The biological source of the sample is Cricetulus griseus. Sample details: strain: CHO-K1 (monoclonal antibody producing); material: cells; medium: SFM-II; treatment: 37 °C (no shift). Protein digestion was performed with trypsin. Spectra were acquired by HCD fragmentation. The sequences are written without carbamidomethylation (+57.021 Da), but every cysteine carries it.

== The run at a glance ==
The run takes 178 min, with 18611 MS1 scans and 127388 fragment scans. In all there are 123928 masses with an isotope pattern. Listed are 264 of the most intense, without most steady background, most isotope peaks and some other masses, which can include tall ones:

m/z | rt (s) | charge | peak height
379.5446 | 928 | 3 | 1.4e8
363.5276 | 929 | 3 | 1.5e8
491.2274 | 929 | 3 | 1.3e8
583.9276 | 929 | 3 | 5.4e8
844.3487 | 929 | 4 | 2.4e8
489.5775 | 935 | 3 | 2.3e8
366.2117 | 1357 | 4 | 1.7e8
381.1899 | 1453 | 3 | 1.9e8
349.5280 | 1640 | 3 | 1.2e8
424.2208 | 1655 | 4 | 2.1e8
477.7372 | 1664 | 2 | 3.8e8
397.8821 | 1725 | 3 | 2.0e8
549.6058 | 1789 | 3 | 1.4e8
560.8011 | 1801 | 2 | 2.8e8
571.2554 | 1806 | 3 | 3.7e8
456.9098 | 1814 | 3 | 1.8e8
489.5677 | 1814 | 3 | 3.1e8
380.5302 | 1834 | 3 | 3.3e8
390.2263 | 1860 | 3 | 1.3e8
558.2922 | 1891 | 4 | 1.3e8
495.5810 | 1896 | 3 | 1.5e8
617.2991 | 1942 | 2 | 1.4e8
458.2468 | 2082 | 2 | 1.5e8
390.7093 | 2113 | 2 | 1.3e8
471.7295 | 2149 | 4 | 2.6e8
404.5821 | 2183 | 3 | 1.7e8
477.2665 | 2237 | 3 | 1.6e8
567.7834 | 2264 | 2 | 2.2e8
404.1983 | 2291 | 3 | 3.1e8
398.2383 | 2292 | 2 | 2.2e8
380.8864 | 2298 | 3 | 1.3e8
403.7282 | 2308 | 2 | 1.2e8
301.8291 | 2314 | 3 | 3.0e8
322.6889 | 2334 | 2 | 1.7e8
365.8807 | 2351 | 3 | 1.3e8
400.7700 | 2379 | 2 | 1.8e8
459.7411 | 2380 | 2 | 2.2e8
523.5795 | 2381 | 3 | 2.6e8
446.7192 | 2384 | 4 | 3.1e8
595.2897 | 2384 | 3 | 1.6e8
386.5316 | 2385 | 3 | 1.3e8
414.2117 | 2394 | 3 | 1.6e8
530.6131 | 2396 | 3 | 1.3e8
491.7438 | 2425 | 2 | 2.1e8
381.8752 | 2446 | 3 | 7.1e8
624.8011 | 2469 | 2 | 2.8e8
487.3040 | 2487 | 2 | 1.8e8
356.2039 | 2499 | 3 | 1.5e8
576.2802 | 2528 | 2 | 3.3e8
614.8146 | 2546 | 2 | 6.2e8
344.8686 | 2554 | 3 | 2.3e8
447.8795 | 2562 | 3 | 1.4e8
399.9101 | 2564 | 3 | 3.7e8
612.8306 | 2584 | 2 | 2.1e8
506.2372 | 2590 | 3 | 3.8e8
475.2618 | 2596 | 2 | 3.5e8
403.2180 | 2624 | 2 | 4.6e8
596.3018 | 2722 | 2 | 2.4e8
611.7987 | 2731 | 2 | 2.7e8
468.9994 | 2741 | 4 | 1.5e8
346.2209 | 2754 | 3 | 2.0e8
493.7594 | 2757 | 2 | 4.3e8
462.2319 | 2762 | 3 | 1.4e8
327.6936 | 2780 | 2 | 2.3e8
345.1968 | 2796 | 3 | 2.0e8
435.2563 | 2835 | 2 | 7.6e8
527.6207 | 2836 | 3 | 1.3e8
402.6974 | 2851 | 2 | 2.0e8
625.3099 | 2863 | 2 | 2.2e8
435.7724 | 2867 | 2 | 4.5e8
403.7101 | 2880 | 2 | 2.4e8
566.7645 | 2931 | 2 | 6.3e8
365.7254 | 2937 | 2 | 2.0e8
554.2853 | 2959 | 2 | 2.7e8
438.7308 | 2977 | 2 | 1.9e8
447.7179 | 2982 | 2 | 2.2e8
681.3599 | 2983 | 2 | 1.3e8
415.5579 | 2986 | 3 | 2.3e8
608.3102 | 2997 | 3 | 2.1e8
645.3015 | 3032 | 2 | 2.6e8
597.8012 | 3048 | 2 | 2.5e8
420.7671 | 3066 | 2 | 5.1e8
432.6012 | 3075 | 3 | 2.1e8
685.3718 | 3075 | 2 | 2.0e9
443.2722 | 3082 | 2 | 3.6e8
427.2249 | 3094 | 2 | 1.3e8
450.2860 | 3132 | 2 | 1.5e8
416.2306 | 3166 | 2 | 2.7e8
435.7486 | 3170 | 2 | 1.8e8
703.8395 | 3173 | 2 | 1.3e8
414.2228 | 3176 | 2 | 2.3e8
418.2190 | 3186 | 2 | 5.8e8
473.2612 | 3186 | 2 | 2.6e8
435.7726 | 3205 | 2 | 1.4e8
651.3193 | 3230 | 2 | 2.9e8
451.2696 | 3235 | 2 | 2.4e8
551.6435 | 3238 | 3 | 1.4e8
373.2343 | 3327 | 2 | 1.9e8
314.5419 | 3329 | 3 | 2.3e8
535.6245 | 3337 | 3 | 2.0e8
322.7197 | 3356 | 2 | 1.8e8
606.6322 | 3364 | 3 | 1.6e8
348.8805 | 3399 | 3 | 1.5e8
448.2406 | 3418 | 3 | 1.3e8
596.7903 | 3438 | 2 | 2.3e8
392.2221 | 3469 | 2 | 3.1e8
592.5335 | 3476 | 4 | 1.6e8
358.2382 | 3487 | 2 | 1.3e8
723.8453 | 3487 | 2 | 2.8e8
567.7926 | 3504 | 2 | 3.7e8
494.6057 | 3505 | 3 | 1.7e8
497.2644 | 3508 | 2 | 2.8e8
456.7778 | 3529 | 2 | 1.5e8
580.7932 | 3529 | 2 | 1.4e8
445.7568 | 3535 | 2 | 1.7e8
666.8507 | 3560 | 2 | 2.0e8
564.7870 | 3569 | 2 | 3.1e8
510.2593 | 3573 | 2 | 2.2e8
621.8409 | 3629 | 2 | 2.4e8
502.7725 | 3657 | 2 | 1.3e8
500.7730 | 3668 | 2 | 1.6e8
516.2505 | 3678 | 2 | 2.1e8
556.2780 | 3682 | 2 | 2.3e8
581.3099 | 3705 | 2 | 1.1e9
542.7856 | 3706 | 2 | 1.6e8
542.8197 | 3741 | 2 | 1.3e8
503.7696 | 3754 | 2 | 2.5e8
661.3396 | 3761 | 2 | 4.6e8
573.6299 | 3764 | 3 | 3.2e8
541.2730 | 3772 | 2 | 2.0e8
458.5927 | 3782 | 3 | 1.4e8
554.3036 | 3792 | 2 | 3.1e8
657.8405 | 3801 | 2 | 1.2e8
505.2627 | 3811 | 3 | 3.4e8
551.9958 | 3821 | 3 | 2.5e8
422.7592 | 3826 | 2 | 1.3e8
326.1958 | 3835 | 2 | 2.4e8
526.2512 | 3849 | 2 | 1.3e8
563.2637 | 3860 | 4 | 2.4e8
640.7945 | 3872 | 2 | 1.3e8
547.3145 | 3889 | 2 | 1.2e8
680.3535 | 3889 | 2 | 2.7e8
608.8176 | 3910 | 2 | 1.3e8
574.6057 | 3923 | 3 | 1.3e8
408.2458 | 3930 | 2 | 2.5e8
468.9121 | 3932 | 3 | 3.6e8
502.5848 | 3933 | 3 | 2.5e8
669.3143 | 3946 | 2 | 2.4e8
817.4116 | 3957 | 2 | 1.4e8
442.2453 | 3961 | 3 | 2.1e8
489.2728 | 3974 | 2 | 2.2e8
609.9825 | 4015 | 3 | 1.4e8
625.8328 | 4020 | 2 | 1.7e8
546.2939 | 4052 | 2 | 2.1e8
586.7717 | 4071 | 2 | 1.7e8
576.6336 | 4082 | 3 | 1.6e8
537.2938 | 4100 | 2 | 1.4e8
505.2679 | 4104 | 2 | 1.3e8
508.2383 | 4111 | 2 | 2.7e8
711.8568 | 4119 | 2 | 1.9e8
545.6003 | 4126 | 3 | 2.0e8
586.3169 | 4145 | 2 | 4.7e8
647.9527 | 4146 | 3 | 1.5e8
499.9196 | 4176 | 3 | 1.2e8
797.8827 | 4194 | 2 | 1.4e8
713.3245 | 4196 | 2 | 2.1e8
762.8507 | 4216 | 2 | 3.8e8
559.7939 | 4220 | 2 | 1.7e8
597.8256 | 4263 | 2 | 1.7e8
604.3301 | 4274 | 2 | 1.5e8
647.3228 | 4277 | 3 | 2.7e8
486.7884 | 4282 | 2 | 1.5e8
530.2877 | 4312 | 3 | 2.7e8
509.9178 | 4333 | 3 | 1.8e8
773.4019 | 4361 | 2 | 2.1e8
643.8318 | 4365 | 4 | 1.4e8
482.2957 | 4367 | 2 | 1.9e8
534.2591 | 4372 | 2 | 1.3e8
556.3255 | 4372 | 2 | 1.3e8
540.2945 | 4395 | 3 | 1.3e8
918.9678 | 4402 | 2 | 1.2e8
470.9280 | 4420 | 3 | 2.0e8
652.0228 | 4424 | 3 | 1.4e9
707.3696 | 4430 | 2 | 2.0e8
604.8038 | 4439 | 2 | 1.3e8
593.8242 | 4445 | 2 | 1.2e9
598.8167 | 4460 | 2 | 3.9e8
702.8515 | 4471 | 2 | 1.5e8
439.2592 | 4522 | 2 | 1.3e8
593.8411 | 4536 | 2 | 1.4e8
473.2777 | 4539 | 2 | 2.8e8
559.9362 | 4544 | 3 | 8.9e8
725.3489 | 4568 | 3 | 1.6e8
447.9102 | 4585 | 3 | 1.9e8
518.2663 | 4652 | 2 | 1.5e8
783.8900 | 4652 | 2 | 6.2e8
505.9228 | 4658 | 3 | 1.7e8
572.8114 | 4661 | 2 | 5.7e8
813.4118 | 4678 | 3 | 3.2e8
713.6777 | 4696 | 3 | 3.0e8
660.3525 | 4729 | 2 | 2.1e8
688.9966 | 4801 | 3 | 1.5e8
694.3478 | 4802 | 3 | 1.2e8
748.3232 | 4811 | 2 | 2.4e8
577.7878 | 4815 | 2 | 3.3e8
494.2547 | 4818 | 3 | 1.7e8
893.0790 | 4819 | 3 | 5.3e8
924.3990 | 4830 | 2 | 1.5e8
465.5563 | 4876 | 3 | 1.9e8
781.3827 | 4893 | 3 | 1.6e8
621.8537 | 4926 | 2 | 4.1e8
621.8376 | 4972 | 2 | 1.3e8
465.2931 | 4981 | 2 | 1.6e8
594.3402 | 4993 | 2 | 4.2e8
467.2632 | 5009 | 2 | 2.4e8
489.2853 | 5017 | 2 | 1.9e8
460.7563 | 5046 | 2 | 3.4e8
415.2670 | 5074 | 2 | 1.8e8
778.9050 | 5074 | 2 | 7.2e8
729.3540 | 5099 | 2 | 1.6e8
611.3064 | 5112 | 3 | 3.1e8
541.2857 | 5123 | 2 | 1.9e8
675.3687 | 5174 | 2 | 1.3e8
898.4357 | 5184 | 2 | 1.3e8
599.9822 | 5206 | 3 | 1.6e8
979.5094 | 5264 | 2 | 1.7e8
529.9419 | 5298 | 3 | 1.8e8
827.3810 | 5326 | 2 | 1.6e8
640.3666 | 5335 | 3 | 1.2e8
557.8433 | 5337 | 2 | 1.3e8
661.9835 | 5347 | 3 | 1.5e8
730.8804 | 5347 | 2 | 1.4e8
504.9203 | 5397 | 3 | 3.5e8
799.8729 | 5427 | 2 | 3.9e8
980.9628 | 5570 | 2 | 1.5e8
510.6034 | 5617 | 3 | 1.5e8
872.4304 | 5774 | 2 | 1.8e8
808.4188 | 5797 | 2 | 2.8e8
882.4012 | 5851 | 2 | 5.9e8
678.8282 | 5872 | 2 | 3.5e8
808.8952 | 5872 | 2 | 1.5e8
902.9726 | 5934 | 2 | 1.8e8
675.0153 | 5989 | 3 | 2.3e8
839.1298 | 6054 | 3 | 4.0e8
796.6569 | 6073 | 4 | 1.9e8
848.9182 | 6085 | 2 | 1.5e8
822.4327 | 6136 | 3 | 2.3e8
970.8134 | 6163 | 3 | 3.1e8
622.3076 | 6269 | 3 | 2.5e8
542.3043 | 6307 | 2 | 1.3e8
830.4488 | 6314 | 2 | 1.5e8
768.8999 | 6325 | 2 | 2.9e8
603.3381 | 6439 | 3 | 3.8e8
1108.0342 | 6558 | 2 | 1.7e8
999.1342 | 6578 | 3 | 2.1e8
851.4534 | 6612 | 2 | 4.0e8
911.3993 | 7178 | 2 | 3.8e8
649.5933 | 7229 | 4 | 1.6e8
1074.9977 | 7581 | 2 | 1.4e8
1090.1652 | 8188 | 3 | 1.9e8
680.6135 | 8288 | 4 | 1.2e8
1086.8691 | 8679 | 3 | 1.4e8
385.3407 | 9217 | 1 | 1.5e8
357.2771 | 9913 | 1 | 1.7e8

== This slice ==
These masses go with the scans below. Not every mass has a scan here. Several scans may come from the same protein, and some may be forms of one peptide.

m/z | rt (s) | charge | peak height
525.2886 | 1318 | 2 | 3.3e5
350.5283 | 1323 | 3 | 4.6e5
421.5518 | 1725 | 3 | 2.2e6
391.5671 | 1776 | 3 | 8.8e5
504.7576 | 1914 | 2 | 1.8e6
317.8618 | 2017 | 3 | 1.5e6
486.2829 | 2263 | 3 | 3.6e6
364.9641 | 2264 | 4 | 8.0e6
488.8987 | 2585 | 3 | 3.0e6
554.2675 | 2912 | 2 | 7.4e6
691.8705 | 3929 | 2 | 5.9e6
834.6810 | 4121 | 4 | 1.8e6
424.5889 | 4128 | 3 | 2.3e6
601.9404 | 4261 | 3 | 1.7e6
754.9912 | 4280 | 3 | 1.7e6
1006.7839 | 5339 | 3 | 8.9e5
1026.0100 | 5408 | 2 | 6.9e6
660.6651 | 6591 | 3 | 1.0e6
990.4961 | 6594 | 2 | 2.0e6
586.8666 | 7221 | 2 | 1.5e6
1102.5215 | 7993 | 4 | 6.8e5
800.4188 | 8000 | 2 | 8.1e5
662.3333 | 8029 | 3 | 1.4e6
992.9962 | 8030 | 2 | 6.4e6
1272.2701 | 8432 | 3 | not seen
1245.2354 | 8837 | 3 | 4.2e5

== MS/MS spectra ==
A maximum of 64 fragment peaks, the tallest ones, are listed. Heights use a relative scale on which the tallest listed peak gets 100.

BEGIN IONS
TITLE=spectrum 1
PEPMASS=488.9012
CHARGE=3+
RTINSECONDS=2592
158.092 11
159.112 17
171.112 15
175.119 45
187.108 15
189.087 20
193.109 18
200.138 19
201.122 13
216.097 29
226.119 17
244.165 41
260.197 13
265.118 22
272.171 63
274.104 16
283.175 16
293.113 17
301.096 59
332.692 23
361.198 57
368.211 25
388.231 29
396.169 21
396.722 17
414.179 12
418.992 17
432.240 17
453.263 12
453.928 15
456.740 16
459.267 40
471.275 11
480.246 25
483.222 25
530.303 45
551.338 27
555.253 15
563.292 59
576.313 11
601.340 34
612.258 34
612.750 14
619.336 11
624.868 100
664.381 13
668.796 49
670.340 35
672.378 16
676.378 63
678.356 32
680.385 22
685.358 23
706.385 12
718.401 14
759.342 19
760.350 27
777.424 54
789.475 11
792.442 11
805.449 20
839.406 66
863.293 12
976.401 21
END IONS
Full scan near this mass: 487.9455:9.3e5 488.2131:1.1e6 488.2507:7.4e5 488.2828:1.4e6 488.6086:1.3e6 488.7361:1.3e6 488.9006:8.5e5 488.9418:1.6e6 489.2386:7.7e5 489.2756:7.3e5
Ions assigned: 175.119 (y1), 361.198 (y2), 612.258 (y9(2+)), 668.796 (y10(2+)), 158.092 (y1-NH3), 483.222 (p-NH3(3+))
Ranking:
* KLDEMTDRDWR	0.60

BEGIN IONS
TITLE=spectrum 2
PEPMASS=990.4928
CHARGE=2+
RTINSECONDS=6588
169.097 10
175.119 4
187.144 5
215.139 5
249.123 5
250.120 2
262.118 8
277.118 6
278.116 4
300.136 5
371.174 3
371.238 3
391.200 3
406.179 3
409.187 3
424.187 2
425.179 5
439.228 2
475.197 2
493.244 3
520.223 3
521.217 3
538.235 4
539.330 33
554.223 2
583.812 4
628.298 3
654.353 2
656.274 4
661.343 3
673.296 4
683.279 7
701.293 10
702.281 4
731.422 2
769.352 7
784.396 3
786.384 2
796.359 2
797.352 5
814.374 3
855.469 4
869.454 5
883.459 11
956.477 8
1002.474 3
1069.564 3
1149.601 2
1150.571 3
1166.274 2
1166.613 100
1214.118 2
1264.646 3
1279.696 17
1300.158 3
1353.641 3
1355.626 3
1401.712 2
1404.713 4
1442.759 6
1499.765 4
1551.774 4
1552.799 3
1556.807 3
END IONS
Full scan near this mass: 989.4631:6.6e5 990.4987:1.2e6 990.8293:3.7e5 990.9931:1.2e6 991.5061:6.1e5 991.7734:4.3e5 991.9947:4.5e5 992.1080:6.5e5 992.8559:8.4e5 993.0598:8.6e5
Ions assigned: 175.119 (y1), 371.238 (y3), 539.330 (y5), 654.353 (y6), 869.454 (y8), 956.477 (y9), 1069.564 (y10), 1166.613 (y11), 583.812 (y11(2+)), 1279.696 (y12), 1442.759 (y13), 1556.807 (y14), 277.118 (b2), 424.187 (b3), 538.235 (b4), 701.293 (b5), 814.374 (b6), 1149.601 (y11-NH3), 406.179 (b3-H2O), 520.223 (b4-H2O), 683.279 (b5-H2O), 796.359 (b6-H2O), 797.352 (b6-NH3), 249.123 (a2), 673.296 (a5), 786.384 (a6), 169.097 (PA internal), 262.118 (FN internal), 391.200 (NYL internal), 409.187 (FFN internal), 425.179 (FNY internal)
Ranking:
* EFFNYLPLSSQDPAPVR	0.99

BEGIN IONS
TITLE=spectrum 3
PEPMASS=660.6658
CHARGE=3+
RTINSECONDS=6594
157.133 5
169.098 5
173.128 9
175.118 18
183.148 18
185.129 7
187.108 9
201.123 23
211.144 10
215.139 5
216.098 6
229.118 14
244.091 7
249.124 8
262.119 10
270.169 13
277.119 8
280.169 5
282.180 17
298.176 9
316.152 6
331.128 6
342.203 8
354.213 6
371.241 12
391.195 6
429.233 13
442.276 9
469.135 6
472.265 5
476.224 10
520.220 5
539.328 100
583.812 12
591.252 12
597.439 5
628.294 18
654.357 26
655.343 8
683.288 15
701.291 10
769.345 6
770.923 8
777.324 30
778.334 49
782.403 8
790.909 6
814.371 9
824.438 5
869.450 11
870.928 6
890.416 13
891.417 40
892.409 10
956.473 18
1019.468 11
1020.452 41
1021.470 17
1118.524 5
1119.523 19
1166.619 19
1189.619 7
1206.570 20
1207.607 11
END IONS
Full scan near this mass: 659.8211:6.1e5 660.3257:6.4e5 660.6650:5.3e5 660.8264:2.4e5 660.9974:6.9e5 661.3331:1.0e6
Same neutral mass as scan 2, at another charge and at about the same time. The peaks in common include that scan's y1, y3, y5, y6, y8, y9, y11 and y11(2+).
Ions assigned: 175.118 (y1), 371.241 (y3), 442.276 (y4), 539.328 (y5), 270.169 (y5(2+)), 654.357 (y6), 782.403 (y7), 869.450 (y8), 956.473 (y9), 1166.619 (y11), 583.812 (y11(2+)), 277.119 (b2), 701.291 (b5), 814.371 (b6), 354.213 (y3-NH3), 520.220 (b4-H2O), 683.288 (b5-H2O), 249.124 (a2), 298.176 (PLS internal), 391.195 (NYL internal), 628.294 (PLSSQD internal)
Ranking:
* EFFNYLPLSSQDPAPVR	0.99
Likely co-fragmented peptide: LSVEIWDWDR, charge 2, m/z 659.82; its peaks: 201.123 (b2), 429.233 (b4), 476.224 (y3), 591.252 (y4), 890.416 (y6), 1118.524 (y8)

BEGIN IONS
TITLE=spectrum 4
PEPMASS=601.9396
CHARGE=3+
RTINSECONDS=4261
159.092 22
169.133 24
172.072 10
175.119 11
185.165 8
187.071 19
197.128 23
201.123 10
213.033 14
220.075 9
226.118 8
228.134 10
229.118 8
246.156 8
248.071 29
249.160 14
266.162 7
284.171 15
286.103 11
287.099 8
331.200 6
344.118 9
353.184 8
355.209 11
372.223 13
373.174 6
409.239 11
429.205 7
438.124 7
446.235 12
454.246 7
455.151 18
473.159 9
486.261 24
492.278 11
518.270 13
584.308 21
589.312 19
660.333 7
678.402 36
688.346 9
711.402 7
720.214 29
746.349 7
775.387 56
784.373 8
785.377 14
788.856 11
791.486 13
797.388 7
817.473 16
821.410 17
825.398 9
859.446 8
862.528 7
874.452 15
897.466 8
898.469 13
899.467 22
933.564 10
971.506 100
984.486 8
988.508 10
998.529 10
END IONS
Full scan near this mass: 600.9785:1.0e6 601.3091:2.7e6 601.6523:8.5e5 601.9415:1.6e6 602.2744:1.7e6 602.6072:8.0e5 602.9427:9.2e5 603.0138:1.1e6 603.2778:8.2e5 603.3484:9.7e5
Ions assigned: 284.171 (y2), 355.209 (y3), 518.270 (y4), 589.312 (y5), 775.387 (y6), 874.452 (y7), 971.506 (y8), 486.261 (y8(2+)), 248.071 (b2), 720.214 (b7), 266.162 (y2-H2O), 220.075 (a2), 287.099 (GND internal), 344.118 (GGND internal), 454.246 (PVWA internal), 688.346 (PVWAYA internal), 159.092 (Imm-W)
Ranking:
* SCEGGNDLPVWAYAHK	0.99

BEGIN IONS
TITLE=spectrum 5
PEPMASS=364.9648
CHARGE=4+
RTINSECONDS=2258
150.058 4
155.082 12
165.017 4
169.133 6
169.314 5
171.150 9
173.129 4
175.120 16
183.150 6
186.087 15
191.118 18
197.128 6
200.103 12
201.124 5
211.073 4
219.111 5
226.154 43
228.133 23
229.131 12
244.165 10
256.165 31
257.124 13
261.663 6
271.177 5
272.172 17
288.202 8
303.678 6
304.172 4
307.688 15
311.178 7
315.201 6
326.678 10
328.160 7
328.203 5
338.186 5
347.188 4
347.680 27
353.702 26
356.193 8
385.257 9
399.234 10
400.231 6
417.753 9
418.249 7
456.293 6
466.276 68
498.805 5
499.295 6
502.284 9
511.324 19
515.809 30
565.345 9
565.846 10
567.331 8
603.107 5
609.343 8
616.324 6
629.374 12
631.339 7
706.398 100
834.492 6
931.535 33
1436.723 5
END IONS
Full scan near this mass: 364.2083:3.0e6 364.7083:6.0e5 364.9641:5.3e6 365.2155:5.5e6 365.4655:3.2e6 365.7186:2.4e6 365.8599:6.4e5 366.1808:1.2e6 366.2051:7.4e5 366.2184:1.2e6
Ions assigned: 175.120 (y1), 272.172 (y2), 385.257 (y3), 261.663 (y4(2+)), 609.343 (y5), 706.398 (y6), 353.702 (y6(2+)), 834.492 (y7), 417.753 (y7(2+)), 931.535 (y8), 466.276 (y8(2+)), 515.809 (y9(2+)), 565.345 (y10(2+)), 629.374 (y12(2+)), 200.103 (b3), 257.124 (b4), 328.160 (b5), 229.131 (a4), 169.133 (VP-CO internal), 186.087 (GAG internal), 197.128 (VP internal), 226.154 (PK internal), 228.133 (GAV internal), 565.846 (y10(2+) iso1)
Ranking:
* AGAGAVVPKPSHLPR	0.99

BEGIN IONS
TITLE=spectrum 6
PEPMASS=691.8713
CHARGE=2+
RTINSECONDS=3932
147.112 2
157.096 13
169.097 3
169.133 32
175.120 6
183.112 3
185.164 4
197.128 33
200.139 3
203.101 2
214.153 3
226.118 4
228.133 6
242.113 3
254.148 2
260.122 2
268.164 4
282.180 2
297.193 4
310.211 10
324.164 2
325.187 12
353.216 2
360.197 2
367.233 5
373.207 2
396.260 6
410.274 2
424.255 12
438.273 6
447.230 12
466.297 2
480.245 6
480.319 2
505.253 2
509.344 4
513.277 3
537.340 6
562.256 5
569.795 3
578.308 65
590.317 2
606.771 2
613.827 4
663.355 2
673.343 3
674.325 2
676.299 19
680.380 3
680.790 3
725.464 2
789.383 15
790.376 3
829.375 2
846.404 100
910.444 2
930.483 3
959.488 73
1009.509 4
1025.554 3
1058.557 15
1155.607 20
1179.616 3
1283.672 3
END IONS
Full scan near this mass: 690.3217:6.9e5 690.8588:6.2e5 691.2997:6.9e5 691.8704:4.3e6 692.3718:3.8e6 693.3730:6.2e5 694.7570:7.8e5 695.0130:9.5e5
Ions assigned: 175.120 (y1), 360.197 (y4), 447.230 (y5), 562.256 (y6), 676.299 (y7), 789.383 (y8), 846.404 (y9), 959.488 (y10), 480.245 (y10(2+)), 1058.557 (y11), 1155.607 (y12), 578.308 (y12(2+)), 613.827 (y13(2+)), 1283.672 (y14), 157.096 (b2), 228.133 (b3), 325.187 (b4), 424.255 (b5), 537.340 (b6), 829.375 (y9-NH3), 569.795 (y12-NH3(2+)), 200.139 (a3), 297.193 (a4), 396.260 (a5), 509.344 (a6), 169.097 (AP internal), 169.133 (PV-CO internal), 197.128 (PV internal), 226.118 (GAP internal), 268.164 (APV internal), 310.211 (PVI internal), 367.233 (PVIG internal), 480.319 (PVIGL internal)
Ranking:
* VGAPVIGLNDSGGAR	0.99

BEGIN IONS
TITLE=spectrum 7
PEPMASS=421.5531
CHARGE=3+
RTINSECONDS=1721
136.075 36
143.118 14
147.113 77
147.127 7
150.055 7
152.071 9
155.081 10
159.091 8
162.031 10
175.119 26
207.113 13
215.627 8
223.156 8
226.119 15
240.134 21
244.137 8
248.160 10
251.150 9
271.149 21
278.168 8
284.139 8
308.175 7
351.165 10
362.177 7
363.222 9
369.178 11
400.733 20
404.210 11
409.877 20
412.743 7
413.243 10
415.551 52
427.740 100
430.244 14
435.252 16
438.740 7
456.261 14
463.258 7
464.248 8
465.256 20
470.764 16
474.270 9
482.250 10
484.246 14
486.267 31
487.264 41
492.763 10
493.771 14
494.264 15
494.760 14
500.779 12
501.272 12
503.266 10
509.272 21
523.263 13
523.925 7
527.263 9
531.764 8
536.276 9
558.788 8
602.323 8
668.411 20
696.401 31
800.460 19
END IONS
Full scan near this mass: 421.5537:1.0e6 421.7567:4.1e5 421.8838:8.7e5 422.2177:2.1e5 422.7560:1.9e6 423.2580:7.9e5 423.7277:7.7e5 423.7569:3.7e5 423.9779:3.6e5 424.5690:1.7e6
Ions assigned: 147.113 (y1), 430.244 (y3), 215.627 (y3(2+)), 487.264 (y4), 244.137 (y4(2+)), 438.740 (y7(2+)), 503.266 (y8(2+)), 558.788 (b9(2+)), 207.113 (y3-NH3(2+)), 494.264 (y8-H2O(2+)), 240.134 (b2-H2O), 369.178 (b3-H2O), 415.551 (p-H2O(3+)), 159.091 (Imm-W)
Ranking:
* EKEFNKGPWK	0.98

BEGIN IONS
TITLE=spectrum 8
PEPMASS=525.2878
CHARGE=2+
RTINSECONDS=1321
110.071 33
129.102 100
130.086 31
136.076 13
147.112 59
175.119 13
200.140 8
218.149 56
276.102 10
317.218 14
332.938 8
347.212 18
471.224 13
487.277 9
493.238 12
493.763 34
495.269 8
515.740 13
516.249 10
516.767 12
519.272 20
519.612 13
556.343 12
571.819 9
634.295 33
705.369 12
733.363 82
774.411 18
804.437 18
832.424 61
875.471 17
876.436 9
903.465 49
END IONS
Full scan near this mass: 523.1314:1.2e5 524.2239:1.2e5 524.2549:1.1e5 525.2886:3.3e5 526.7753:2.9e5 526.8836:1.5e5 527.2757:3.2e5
Ions assigned: 147.112 (y1), 218.149 (y2), 317.218 (y3), 471.224 (b4), 634.295 (b5), 733.363 (b6), 832.424 (b7), 903.465 (b8), 129.102 (y1-H2O), 130.086 (y1-NH3), 200.140 (y2-H2O), 705.369 (a6), 804.437 (a7), 875.471 (a8), 136.076 (Imm-Y)
Ranking:
* NRAEYVVAK	0.99

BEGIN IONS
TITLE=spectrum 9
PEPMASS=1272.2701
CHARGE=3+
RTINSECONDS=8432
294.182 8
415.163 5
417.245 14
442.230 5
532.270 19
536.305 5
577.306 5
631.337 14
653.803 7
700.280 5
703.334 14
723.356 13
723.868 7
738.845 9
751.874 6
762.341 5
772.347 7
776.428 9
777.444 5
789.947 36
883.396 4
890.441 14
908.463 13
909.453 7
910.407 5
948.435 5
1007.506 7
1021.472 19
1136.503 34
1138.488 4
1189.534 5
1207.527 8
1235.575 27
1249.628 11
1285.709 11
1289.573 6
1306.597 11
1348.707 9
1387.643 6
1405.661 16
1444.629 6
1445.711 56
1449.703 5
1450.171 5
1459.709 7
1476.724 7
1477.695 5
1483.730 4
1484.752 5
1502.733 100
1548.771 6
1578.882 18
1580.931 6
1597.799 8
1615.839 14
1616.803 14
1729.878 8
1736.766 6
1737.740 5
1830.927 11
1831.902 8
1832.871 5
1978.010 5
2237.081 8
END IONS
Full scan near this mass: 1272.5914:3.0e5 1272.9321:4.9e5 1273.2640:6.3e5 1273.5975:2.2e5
Ions assigned: 417.245 (y3), 532.270 (y4), 631.337 (y5), 890.441 (y7), 1021.472 (y8), 1136.503 (y9), 1235.575 (y10), 1445.711 (y12), 723.356 (y12(2+)), 1502.733 (y13), 751.874 (y13(2+)), 1615.839 (y14), 1729.878 (y15), 1830.927 (y16), 1978.010 (y17), 442.230 (b4), 772.347 (b7), 1207.527 (b11), 1306.597 (b12), 1405.661 (b13), 1476.724 (b14), 1736.766 (b16), 1484.752 (y13-H2O), 1597.799 (y14-H2O), 1449.703 (y26-NH3(2+)), 883.396 (b8-NH3), 1189.534 (b11-H2O), 1289.573 (b12-NH3), 1387.643 (b13-H2O)
Ranking:
* LNVDSNEQGSYVVAMETFTNLGPIVDMCVVDLER	0.99

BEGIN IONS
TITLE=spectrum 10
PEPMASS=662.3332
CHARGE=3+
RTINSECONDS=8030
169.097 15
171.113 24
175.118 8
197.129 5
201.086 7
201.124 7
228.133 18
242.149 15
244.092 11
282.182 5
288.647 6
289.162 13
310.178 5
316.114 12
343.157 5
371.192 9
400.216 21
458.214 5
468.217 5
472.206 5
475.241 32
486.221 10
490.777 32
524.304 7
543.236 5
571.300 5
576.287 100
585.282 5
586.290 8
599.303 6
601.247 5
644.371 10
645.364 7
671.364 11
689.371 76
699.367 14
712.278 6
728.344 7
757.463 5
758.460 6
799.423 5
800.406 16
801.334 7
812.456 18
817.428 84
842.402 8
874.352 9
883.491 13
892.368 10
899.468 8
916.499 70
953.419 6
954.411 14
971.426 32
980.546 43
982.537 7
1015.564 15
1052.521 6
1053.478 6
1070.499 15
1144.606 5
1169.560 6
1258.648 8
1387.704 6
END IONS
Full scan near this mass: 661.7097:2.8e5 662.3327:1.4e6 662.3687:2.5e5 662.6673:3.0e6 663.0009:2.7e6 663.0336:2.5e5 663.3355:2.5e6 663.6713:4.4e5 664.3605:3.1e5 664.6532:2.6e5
Ions assigned: 310.178 (y2), 586.290 (y4), 699.367 (y5), 812.456 (y6), 883.491 (y7), 980.546 (y8), 490.777 (y8(2+)), 171.113 (b2), 543.236 (b5), 892.368 (b8), 874.352 (b8-H2O)
Ranking:
* IGDQEFDSLPALLEFYK	0.99

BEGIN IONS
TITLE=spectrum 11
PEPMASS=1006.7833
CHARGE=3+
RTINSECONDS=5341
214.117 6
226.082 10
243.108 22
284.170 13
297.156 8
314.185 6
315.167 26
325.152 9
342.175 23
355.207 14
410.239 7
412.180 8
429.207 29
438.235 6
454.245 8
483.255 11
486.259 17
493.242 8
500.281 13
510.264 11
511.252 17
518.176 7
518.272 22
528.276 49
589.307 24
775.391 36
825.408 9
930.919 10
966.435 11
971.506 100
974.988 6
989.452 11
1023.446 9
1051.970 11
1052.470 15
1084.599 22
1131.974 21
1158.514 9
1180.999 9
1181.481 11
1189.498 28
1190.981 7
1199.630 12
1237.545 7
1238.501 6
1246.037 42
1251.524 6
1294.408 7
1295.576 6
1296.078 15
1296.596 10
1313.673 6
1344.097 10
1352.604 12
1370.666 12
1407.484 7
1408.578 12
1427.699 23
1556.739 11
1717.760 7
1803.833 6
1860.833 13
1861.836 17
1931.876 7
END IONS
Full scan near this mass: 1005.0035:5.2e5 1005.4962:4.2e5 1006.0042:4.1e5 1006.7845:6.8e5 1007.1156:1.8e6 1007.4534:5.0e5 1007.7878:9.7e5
Relative to scan 4, the neutral mass is about 1214.53 Da heavier. The peaks in common include that scan's y2, y3, y4, y5, y6, y8 and y8(2+).
Ions assigned: 284.170 (y2), 355.207 (y3), 518.272 (y4), 589.307 (y5), 775.391 (y6), 971.506 (y8), 486.259 (y8(2+)), 1084.599 (y9), 1199.630 (y10), 1313.673 (y11), 1370.666 (y12), 1427.699 (y13), 1556.739 (y14), 1803.833 (y16), 1860.833 (y17), 930.919 (y17(2+)), 1931.876 (y18), 966.435 (y18(2+)), 1023.446 (y19(2+)), 1051.970 (y20(2+)), 1131.974 (y21(2+)), 1189.498 (y22(2+)), 1246.037 (y23(2+)), 1295.576 (y24(2+)), 1352.604 (y25(2+)), 315.167 (b3), 429.207 (b4), 528.276 (b5), 1158.514 (b11), 1180.999 (y22-NH3(2+)), 1237.545 (y23-NH3(2+)), 1344.097 (y25-NH3(2+)), 297.156 (b3-H2O), 412.180 (b4-NH3), 510.264 (b5-H2O), 511.252 (b5-NH3), 500.281 (a5), 214.117 (NV internal), 243.108 (QN internal), 342.175 (VQN internal), 454.245 (PVWA internal), 1052.470 (y20(2+) iso1), 1296.078 (y24(2+) iso1), 1861.836 (y17 iso1)
Ranking:
* SVQNVIDCGNAGSCEGGNDLPVWAYAHK	0.99

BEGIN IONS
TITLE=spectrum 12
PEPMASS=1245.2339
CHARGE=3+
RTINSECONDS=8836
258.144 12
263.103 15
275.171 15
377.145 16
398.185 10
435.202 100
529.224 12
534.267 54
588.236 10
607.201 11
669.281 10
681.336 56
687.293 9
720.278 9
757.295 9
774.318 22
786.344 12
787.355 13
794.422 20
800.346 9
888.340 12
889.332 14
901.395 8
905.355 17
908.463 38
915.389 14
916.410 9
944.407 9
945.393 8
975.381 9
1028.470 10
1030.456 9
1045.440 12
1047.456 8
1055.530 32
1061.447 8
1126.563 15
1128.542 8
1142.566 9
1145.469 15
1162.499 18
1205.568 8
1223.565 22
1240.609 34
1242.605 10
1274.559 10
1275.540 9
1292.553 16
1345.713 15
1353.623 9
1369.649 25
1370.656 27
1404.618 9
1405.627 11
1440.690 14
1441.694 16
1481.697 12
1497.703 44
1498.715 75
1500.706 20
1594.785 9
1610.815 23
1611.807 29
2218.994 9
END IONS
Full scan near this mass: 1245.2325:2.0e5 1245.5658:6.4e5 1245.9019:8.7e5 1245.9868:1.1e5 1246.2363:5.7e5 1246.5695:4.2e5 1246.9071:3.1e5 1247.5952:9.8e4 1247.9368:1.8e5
Ions assigned: 275.171 (y2), 435.202 (y3), 534.267 (y4), 681.336 (y5), 794.422 (y6), 908.463 (y7), 1055.530 (y8), 1126.563 (y9), 1240.609 (y10), 1369.649 (y11), 1440.690 (y12), 1497.703 (y13), 1610.815 (y14), 263.103 (b2), 377.145 (b3), 588.236 (b5), 774.318 (b6), 905.355 (b7), 1162.499 (b10), 1404.618 (b12), 258.144 (y2-NH3), 1223.565 (y10-NH3), 757.295 (b6-NH3), 888.340 (b7-NH3), 1145.469 (b10-NH3), 2218.994 (b19-H2O), 529.224 (PNWM internal), 687.293 (PNWMSA internal), 1370.656 (y11 iso1), 1405.627 (b12 iso1), 1441.694 (y12 iso1), 1498.715 (y13 iso1), 1611.807 (y14 iso1)
Ranking:
* DFNPNWMSAVEILDDDNFLGAENAFNLFVCQK	0.99

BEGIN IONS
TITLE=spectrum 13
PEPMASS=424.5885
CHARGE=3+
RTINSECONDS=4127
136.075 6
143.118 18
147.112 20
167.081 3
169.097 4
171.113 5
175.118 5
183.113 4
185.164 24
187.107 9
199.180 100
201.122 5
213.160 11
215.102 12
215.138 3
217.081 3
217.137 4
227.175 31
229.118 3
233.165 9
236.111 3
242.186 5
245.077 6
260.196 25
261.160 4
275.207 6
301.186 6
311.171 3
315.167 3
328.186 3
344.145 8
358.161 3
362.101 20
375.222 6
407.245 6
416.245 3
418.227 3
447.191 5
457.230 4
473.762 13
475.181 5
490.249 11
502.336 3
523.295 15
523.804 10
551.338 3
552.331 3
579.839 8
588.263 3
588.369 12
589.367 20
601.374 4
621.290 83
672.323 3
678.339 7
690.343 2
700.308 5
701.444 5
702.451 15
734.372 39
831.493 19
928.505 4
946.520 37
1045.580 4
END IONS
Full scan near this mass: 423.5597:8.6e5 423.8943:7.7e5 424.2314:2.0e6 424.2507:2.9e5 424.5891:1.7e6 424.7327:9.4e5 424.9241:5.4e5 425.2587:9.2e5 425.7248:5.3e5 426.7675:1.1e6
Ions assigned: 147.112 (y1), 275.207 (y2), 502.336 (y4), 589.367 (y5), 702.451 (y6), 831.493 (y7), 416.245 (y7(2+)), 946.520 (y8), 473.762 (y8(2+)), 1045.580 (y9), 523.295 (y9(2+)), 579.839 (y10(2+)), 227.175 (b2), 407.245 (y7-H2O(2+)), 928.505 (y8-H2O), 199.180 (a2), 183.113 (LS-H2O internal), 185.164 (LV-CO internal), 187.107 (VD-CO internal), 201.122 (LS internal), 213.160 (LV internal), 215.102 (VD internal), 217.081 (DE-CO internal), 242.186 (LK internal), 245.077 (DE internal), 315.167 (LSN internal), 328.186 (LVD internal), 344.145 (VDE internal), 358.161 (DEL internal), 457.230 (LVDE internal)
Ranking:
* ILVDELSNLKK	0.99
Likely co-fragmented peptide: LLMDDLK, charge 2, m/z 424.23; its peaks: 260.196 (y2), 375.222 (y3), 490.249 (y4), 621.290 (y5), 734.372 (y6)

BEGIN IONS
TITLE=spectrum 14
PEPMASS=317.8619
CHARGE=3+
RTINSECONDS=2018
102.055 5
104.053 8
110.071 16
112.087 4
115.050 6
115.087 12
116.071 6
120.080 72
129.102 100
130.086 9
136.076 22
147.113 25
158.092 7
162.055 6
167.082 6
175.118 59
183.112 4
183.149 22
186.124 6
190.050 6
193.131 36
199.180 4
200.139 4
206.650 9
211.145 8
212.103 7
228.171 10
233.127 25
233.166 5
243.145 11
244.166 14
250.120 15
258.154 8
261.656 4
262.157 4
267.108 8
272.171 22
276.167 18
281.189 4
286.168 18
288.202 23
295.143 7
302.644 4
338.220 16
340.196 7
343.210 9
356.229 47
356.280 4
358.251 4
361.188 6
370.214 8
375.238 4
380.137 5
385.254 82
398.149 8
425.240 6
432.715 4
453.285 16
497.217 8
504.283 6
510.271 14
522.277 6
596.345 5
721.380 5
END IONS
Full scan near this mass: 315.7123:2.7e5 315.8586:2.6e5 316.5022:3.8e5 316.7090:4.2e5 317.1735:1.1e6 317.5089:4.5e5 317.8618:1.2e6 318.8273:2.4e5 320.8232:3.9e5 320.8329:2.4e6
Ions assigned: 175.118 (y1), 288.202 (y2), 385.254 (y3), 193.131 (y3(2+)), 596.345 (y5), 115.050 (b2), 243.145 (b3), 356.229 (b4), 453.285 (b5), 158.092 (y1-NH3), 338.220 (b4-H2O), 112.087 (Imm-R-NH3)
Ranking:
* GGKIPNPIR	0.99

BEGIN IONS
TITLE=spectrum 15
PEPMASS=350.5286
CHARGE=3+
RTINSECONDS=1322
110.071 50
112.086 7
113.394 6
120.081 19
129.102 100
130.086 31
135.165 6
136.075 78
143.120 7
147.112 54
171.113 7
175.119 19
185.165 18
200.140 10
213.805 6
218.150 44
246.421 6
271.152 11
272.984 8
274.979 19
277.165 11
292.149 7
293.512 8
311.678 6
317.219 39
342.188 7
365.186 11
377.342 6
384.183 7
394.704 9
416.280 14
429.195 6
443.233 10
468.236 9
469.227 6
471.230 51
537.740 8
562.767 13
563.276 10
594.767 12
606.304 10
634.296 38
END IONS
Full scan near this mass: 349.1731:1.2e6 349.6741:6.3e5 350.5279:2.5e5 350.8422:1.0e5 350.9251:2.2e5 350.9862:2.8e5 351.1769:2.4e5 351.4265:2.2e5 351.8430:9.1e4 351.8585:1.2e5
The same neutral mass as scan 8, at another charge and at about the same time. Recurring here: scan 8's b4, b5, y1, y2 and y3.
Ions assigned: 147.112 (y1), 218.150 (y2), 317.219 (y3), 416.280 (y4), 271.152 (b2), 342.188 (b3), 471.230 (b4), 634.296 (b5), 129.102 (y1-H2O), 130.086 (y1-NH3), 200.140 (y2-H2O), 443.233 (b8-H2O(2+)), 171.113 (VA internal), 112.086 (Imm-R-NH3), 136.075 (Imm-Y)
Ranking:
* NRAEYVVAK	0.99

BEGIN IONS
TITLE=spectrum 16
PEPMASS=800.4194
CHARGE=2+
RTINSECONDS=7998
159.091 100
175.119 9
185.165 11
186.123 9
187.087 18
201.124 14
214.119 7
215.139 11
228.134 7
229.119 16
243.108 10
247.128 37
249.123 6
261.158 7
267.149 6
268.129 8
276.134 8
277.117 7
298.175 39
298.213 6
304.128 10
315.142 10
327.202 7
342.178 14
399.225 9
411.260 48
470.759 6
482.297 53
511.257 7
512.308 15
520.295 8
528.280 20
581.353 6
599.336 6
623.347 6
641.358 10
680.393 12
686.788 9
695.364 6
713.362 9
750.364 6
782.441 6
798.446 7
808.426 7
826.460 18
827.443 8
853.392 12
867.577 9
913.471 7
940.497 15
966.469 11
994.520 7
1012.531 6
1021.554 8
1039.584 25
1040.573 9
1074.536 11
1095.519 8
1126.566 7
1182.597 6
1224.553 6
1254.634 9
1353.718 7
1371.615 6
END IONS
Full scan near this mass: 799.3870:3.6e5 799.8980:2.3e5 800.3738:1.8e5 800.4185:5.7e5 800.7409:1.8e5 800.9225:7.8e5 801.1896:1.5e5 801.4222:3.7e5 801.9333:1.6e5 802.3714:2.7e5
Ions assigned: 247.128 (y2), 315.142 (b3), 713.362 (b7), 826.460 (b8), 913.471 (b9), 1012.531 (b10), 1254.634 (b12), 1353.718 (b13), 229.119 (y2-H2O), 695.364 (b7-H2O), 808.426 (b8-H2O), 994.520 (b10-H2O), 798.446 (a8), 327.202 (NVI internal), 342.178 (VQN internal), 512.308 (PSTLL internal), 599.336 (PSTLLS internal), 159.091 (Imm-W)
Ranking:
* GAWPSTLLSVQNVID	0.99

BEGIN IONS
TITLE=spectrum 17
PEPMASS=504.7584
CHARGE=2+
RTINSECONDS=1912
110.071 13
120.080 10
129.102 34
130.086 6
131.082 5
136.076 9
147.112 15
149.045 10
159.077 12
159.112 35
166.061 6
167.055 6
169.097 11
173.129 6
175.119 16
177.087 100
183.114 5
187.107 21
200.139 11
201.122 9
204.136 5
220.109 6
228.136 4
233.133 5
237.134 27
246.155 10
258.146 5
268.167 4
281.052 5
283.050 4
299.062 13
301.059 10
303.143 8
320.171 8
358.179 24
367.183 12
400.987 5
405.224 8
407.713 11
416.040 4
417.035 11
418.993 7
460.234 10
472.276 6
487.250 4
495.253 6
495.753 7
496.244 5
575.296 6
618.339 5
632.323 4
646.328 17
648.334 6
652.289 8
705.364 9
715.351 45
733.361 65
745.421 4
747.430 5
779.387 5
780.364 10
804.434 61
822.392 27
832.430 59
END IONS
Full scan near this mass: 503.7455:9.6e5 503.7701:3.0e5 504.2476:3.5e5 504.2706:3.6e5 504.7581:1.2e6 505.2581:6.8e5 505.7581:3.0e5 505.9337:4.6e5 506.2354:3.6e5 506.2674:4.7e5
Ions assigned: 177.087 (y2), 320.171 (b2), 575.296 (b5), 646.328 (b6), 733.361 (b7), 367.183 (b7(2+)), 832.430 (b8), 460.234 (b9(2+)), 159.077 (y2-H2O), 258.146 (y3-H2O), 303.143 (b2-NH3), 715.351 (b7-H2O), 358.179 (b7-H2O(2+)), 407.713 (b8-H2O(2+)), 618.339 (a6), 705.364 (a7), 804.434 (a8), 495.753 (p-H2O(2+)), 496.244 (p-NH3(2+)), 159.112 (SV-CO internal), 169.097 (PA internal), 187.107 (SV internal), 136.076 (Imm-Y)
Ranking:
* YRPASASVSA	0.99

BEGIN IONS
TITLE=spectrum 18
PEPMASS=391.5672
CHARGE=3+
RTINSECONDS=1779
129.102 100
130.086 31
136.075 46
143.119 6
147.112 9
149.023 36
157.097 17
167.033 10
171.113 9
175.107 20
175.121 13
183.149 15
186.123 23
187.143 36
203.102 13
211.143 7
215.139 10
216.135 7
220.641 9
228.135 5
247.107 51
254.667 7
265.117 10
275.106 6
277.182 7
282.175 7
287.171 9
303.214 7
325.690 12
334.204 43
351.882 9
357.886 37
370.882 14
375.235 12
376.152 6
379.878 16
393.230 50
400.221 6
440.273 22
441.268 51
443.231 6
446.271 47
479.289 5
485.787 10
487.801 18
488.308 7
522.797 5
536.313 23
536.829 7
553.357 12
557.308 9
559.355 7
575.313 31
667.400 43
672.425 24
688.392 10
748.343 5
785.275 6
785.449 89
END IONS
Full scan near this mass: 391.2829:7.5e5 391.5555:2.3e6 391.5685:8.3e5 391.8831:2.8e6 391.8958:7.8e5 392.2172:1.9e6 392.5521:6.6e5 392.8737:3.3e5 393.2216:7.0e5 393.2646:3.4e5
Ions assigned: -
Ranking: no peptide assigned

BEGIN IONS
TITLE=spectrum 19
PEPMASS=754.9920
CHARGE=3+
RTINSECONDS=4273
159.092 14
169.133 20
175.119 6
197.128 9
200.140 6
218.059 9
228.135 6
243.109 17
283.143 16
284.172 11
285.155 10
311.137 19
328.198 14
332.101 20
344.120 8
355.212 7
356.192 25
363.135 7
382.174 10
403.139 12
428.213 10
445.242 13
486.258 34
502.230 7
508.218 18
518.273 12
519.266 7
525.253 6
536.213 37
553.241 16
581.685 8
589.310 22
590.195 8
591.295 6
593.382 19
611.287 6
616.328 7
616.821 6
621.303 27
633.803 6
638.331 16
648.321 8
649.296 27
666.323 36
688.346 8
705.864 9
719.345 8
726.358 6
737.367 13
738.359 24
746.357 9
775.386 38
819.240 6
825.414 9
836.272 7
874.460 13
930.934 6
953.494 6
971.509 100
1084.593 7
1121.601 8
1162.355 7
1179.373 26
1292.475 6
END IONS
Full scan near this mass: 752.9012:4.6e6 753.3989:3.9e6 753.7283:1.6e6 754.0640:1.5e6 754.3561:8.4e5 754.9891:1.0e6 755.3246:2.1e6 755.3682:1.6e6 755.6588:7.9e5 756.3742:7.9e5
Relative to scan 4, this peptide measures about 459.16 Da heavier. Shared peaks include scan 4's y2, y3, y4, y5, y6, y7, y8 and y8(2+). Moved by the same mass: that scan's b7 to 1179.373 (b12 here).
Ions assigned: 284.172 (y2), 355.212 (y3), 518.273 (y4), 589.310 (y5), 775.386 (y6), 874.460 (y7), 971.509 (y8), 486.258 (y8(2+)), 1084.593 (y9), 930.934 (y17(2+)), 218.059 (b2), 332.101 (b3), 403.139 (b4), 836.272 (b8), 1179.373 (b12), 1292.475 (b13), 648.321 (y11-H2O(2+)), 819.240 (b8-NH3), 1162.355 (b12-NH3), 243.109 (GNA internal), 344.120 (GGND internal), 688.346 (PVWAYA internal), 159.092 (Imm-W)
Ranking:
* CGNAGSCEGGNDLPVWAYAHK	0.99

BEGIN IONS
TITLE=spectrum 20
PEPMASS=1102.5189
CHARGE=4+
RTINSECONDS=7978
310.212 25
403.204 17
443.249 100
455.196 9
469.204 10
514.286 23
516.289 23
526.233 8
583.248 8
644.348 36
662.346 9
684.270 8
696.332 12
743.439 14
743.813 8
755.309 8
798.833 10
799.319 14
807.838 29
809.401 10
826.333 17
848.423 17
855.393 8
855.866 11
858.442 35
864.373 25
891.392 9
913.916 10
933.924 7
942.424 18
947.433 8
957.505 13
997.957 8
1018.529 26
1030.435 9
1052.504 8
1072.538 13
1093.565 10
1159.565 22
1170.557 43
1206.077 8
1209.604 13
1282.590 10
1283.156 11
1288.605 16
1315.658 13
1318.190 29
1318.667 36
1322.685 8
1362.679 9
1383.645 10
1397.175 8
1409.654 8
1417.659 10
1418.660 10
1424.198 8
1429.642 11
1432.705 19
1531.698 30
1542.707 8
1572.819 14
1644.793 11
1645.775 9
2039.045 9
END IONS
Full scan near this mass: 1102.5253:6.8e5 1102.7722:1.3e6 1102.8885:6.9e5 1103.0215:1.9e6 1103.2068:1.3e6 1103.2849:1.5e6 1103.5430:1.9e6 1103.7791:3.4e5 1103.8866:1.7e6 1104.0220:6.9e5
Ions assigned: 403.204 (y3), 516.289 (y4), 644.348 (y5), 858.442 (y7), 957.505 (y8), 1072.538 (y9), 1159.565 (y10), 1288.605 (y11), 1417.659 (y12), 1531.698 (y13), 1644.793 (y14), 1170.557 (y22(2+)), 1206.077 (y23(2+)), 807.838 (b14(2+)), 864.373 (b15(2+)), 913.916 (b16(2+)), 942.424 (b17(2+)), 798.833 (b14-H2O(2+)), 799.319 (b14-NH3(2+)), 855.866 (b15-NH3(2+)), 469.204 (PAGGAD internal), 1418.660 (y12 iso1)
Ranking:
* QAPGGHELSCDFWELVGLAPAGGADNLINEESDVDVQLNNR	0.90

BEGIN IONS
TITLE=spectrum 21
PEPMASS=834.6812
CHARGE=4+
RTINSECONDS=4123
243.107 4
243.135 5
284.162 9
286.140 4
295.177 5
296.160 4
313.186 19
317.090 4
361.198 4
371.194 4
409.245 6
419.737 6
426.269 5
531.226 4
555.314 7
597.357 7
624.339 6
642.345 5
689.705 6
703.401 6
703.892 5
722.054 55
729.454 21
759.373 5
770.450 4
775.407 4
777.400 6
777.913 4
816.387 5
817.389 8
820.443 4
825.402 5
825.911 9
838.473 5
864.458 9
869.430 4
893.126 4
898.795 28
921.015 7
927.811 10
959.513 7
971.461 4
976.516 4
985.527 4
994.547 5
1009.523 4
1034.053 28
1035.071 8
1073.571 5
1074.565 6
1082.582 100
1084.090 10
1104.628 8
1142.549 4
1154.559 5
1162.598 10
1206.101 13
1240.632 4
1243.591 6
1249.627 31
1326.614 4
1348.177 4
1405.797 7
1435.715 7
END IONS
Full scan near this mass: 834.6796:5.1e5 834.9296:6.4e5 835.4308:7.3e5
Ions assigned: 729.454 (y7), 597.357 (y11(2+)), 1405.797 (y13), 703.401 (y13(2+)), 864.458 (y16(2+)), 921.015 (y17(2+)), 985.527 (y18(2+)), 1034.053 (y19(2+)), 689.705 (y19(3+)), 1082.582 (y20(2+)), 722.054 (y20(3+)), 1162.598 (y21(2+)), 775.407 (y21(3+)), 1206.101 (y22(2+)), 1249.627 (y23(2+)), 898.795 (y25(3+)), 927.811 (y26(3+)), 313.186 (b3), 426.269 (b4), 555.314 (b5), 642.345 (b6), 838.473 (b8), 976.516 (y18-H2O(2+)), 1073.571 (y20-H2O(2+)), 1240.632 (y23-H2O(2+)), 295.177 (b3-H2O), 296.160 (b3-NH3), 409.245 (b4-NH3), 624.339 (b6-H2O), 820.443 (b8-H2O), 1154.559 (b11-H2O), 243.135 (LE internal), 284.162 (SPV internal), 371.194 (SPVS internal), 531.226 (PVSSC internal)
Ranking:
* QAILESPVSSCPPELANHPDAQHKPGTILTK	0.99

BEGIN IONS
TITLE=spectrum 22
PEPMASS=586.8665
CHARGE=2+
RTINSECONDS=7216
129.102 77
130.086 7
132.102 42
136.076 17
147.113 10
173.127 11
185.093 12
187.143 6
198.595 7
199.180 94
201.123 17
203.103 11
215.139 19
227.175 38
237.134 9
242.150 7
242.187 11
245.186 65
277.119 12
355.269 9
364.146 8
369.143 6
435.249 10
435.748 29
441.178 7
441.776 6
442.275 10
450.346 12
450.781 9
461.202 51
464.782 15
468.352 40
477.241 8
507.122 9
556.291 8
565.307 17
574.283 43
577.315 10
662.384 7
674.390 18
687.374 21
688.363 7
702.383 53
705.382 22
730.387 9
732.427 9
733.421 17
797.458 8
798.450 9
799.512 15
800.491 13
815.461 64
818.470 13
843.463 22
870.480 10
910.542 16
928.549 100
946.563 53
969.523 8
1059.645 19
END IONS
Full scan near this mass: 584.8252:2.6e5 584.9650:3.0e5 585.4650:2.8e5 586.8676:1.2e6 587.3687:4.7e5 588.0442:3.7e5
Ions assigned: 132.102 (y1), 245.186 (y2), 705.382 (y6), 818.470 (y7), 946.563 (y8), 1059.645 (y9), 227.175 (b2), 355.269 (b3), 468.352 (b4), 799.512 (b7), 928.549 (b8), 464.782 (b8(2+)), 687.374 (y6-H2O), 450.346 (b4-H2O), 910.542 (b8-H2O), 199.180 (a2), 185.093 (PS internal), 242.187 (LK internal), 277.119 (FE internal), 461.202 (PSFE internal), 574.283 (PSFEL internal)
Ranking:
* ILKLPSFELL	0.99

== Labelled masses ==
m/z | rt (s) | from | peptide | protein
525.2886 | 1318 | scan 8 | NRAEYVVAK | NADH dehydrogenase [ubiquinone] iron-sulfur protein 7, mitochondrial (A0A061HYL6)
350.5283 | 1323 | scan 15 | NRAEYVVAK | NADH dehydrogenase [ubiquinone] iron-sulfur protein 7, mitochondrial (A0A061HYL6)
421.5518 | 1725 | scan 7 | EKEFNKGPWK | Ddb1
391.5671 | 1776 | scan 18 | unknown | -
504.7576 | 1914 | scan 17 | YRPASASVSA | Crk
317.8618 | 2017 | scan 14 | GGKIPNPIR | Ddx23
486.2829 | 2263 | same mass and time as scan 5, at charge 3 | AGAGAVVPKPSHLPR | NADH dehydrogenase [ubiquinone] iron-sulfur protein 7, mitochondrial (A0A061HYL6)
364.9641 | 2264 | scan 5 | AGAGAVVPKPSHLPR | NADH dehydrogenase [ubiquinone] iron-sulfur protein 7, mitochondrial (A0A061HYL6)
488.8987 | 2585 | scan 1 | KLDEMTDRDWR (uncertain) | Ddx23, if the peptide is right
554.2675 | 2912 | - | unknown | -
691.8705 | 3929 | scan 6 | VGAPVIGLNDSGGAR | Pccb
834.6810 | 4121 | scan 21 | QAILESPVSSCPPELANHPDAQHKPGTILTK | Ddx23
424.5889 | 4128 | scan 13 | ILVDELSNLKK | Asdurf
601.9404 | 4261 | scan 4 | SCEGGNDLPVWAYAHK | ctsz
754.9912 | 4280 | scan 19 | CGNAGSCEGGNDLPVWAYAHK | ctsz
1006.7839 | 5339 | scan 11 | SVQNVIDCGNAGSCEGGNDLPVWAYAHK | ctsz
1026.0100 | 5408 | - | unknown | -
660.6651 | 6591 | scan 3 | EFFNYLPLSSQDPAPVR | Pccb
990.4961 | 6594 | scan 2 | EFFNYLPLSSQDPAPVR | Pccb
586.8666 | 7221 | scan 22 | ILKLPSFELL | Ddb1
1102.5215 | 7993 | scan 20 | QAPGGHELSCDFWELVGLAPAGGADNLINEESDVDVQLNNR | -
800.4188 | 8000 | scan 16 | GAWPSTLLSVQNVID | ctsz
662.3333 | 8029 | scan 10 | IGDQEFDSLPALLEFYK | Crk
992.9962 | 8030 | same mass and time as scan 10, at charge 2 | IGDQEFDSLPALLEFYK | Crk
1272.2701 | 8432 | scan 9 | LNVDSNEQGSYVVAMETFTNLGPIVDMCVVDLER | Ddb1
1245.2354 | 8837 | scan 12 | DFNPNWMSAVEILDDDNFLGAENAFNLFVCQK | Ddb1

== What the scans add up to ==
- Scans 2, 3 and 6: 2 peptides of Propionyl-CoA carboxylase beta chain, mitochondrial (Pccb, A0A8C2LTG5). These scans cover residues 151-165 and 273-289 of its 539 residues.
- Scans 4, 11, 16 and 19: 4 peptides of Cathepsin Z (ctsz, Q9EPP7). These scans cover residues 113-148 of its 306 residues.
- Scans 5, 8 and 15: 2 peptides of NADH dehydrogenase [ubiquinone] iron-sulfur protein 7, mitochondrial (H671_5g15035, A0A061HYL6). These scans cover residues 131-154 of its 301 residues.
- Scans 7, 9, 12 and 22: 4 peptides of DNA damage-binding protein 1 (Ddb1, A0A9J7FL88). These scans cover residues 211-220, 348-381, 580-589 and 960-991 of its 1152 residues.
- Scans 10 and 17: 2 peptides of Adapter molecule crk (Crk, A0A9J7GGT1). These scans cover residues 89-105 and 190-199 of its 304 residues.
- Scans 14 and 21: 2 peptides of Probable ATP-dependent RNA helicase DDX23 (Ddx23, G3I6K0). These scans cover residues 382-390 and 780-810 of its 819 residues. Scan 1 may belong here too.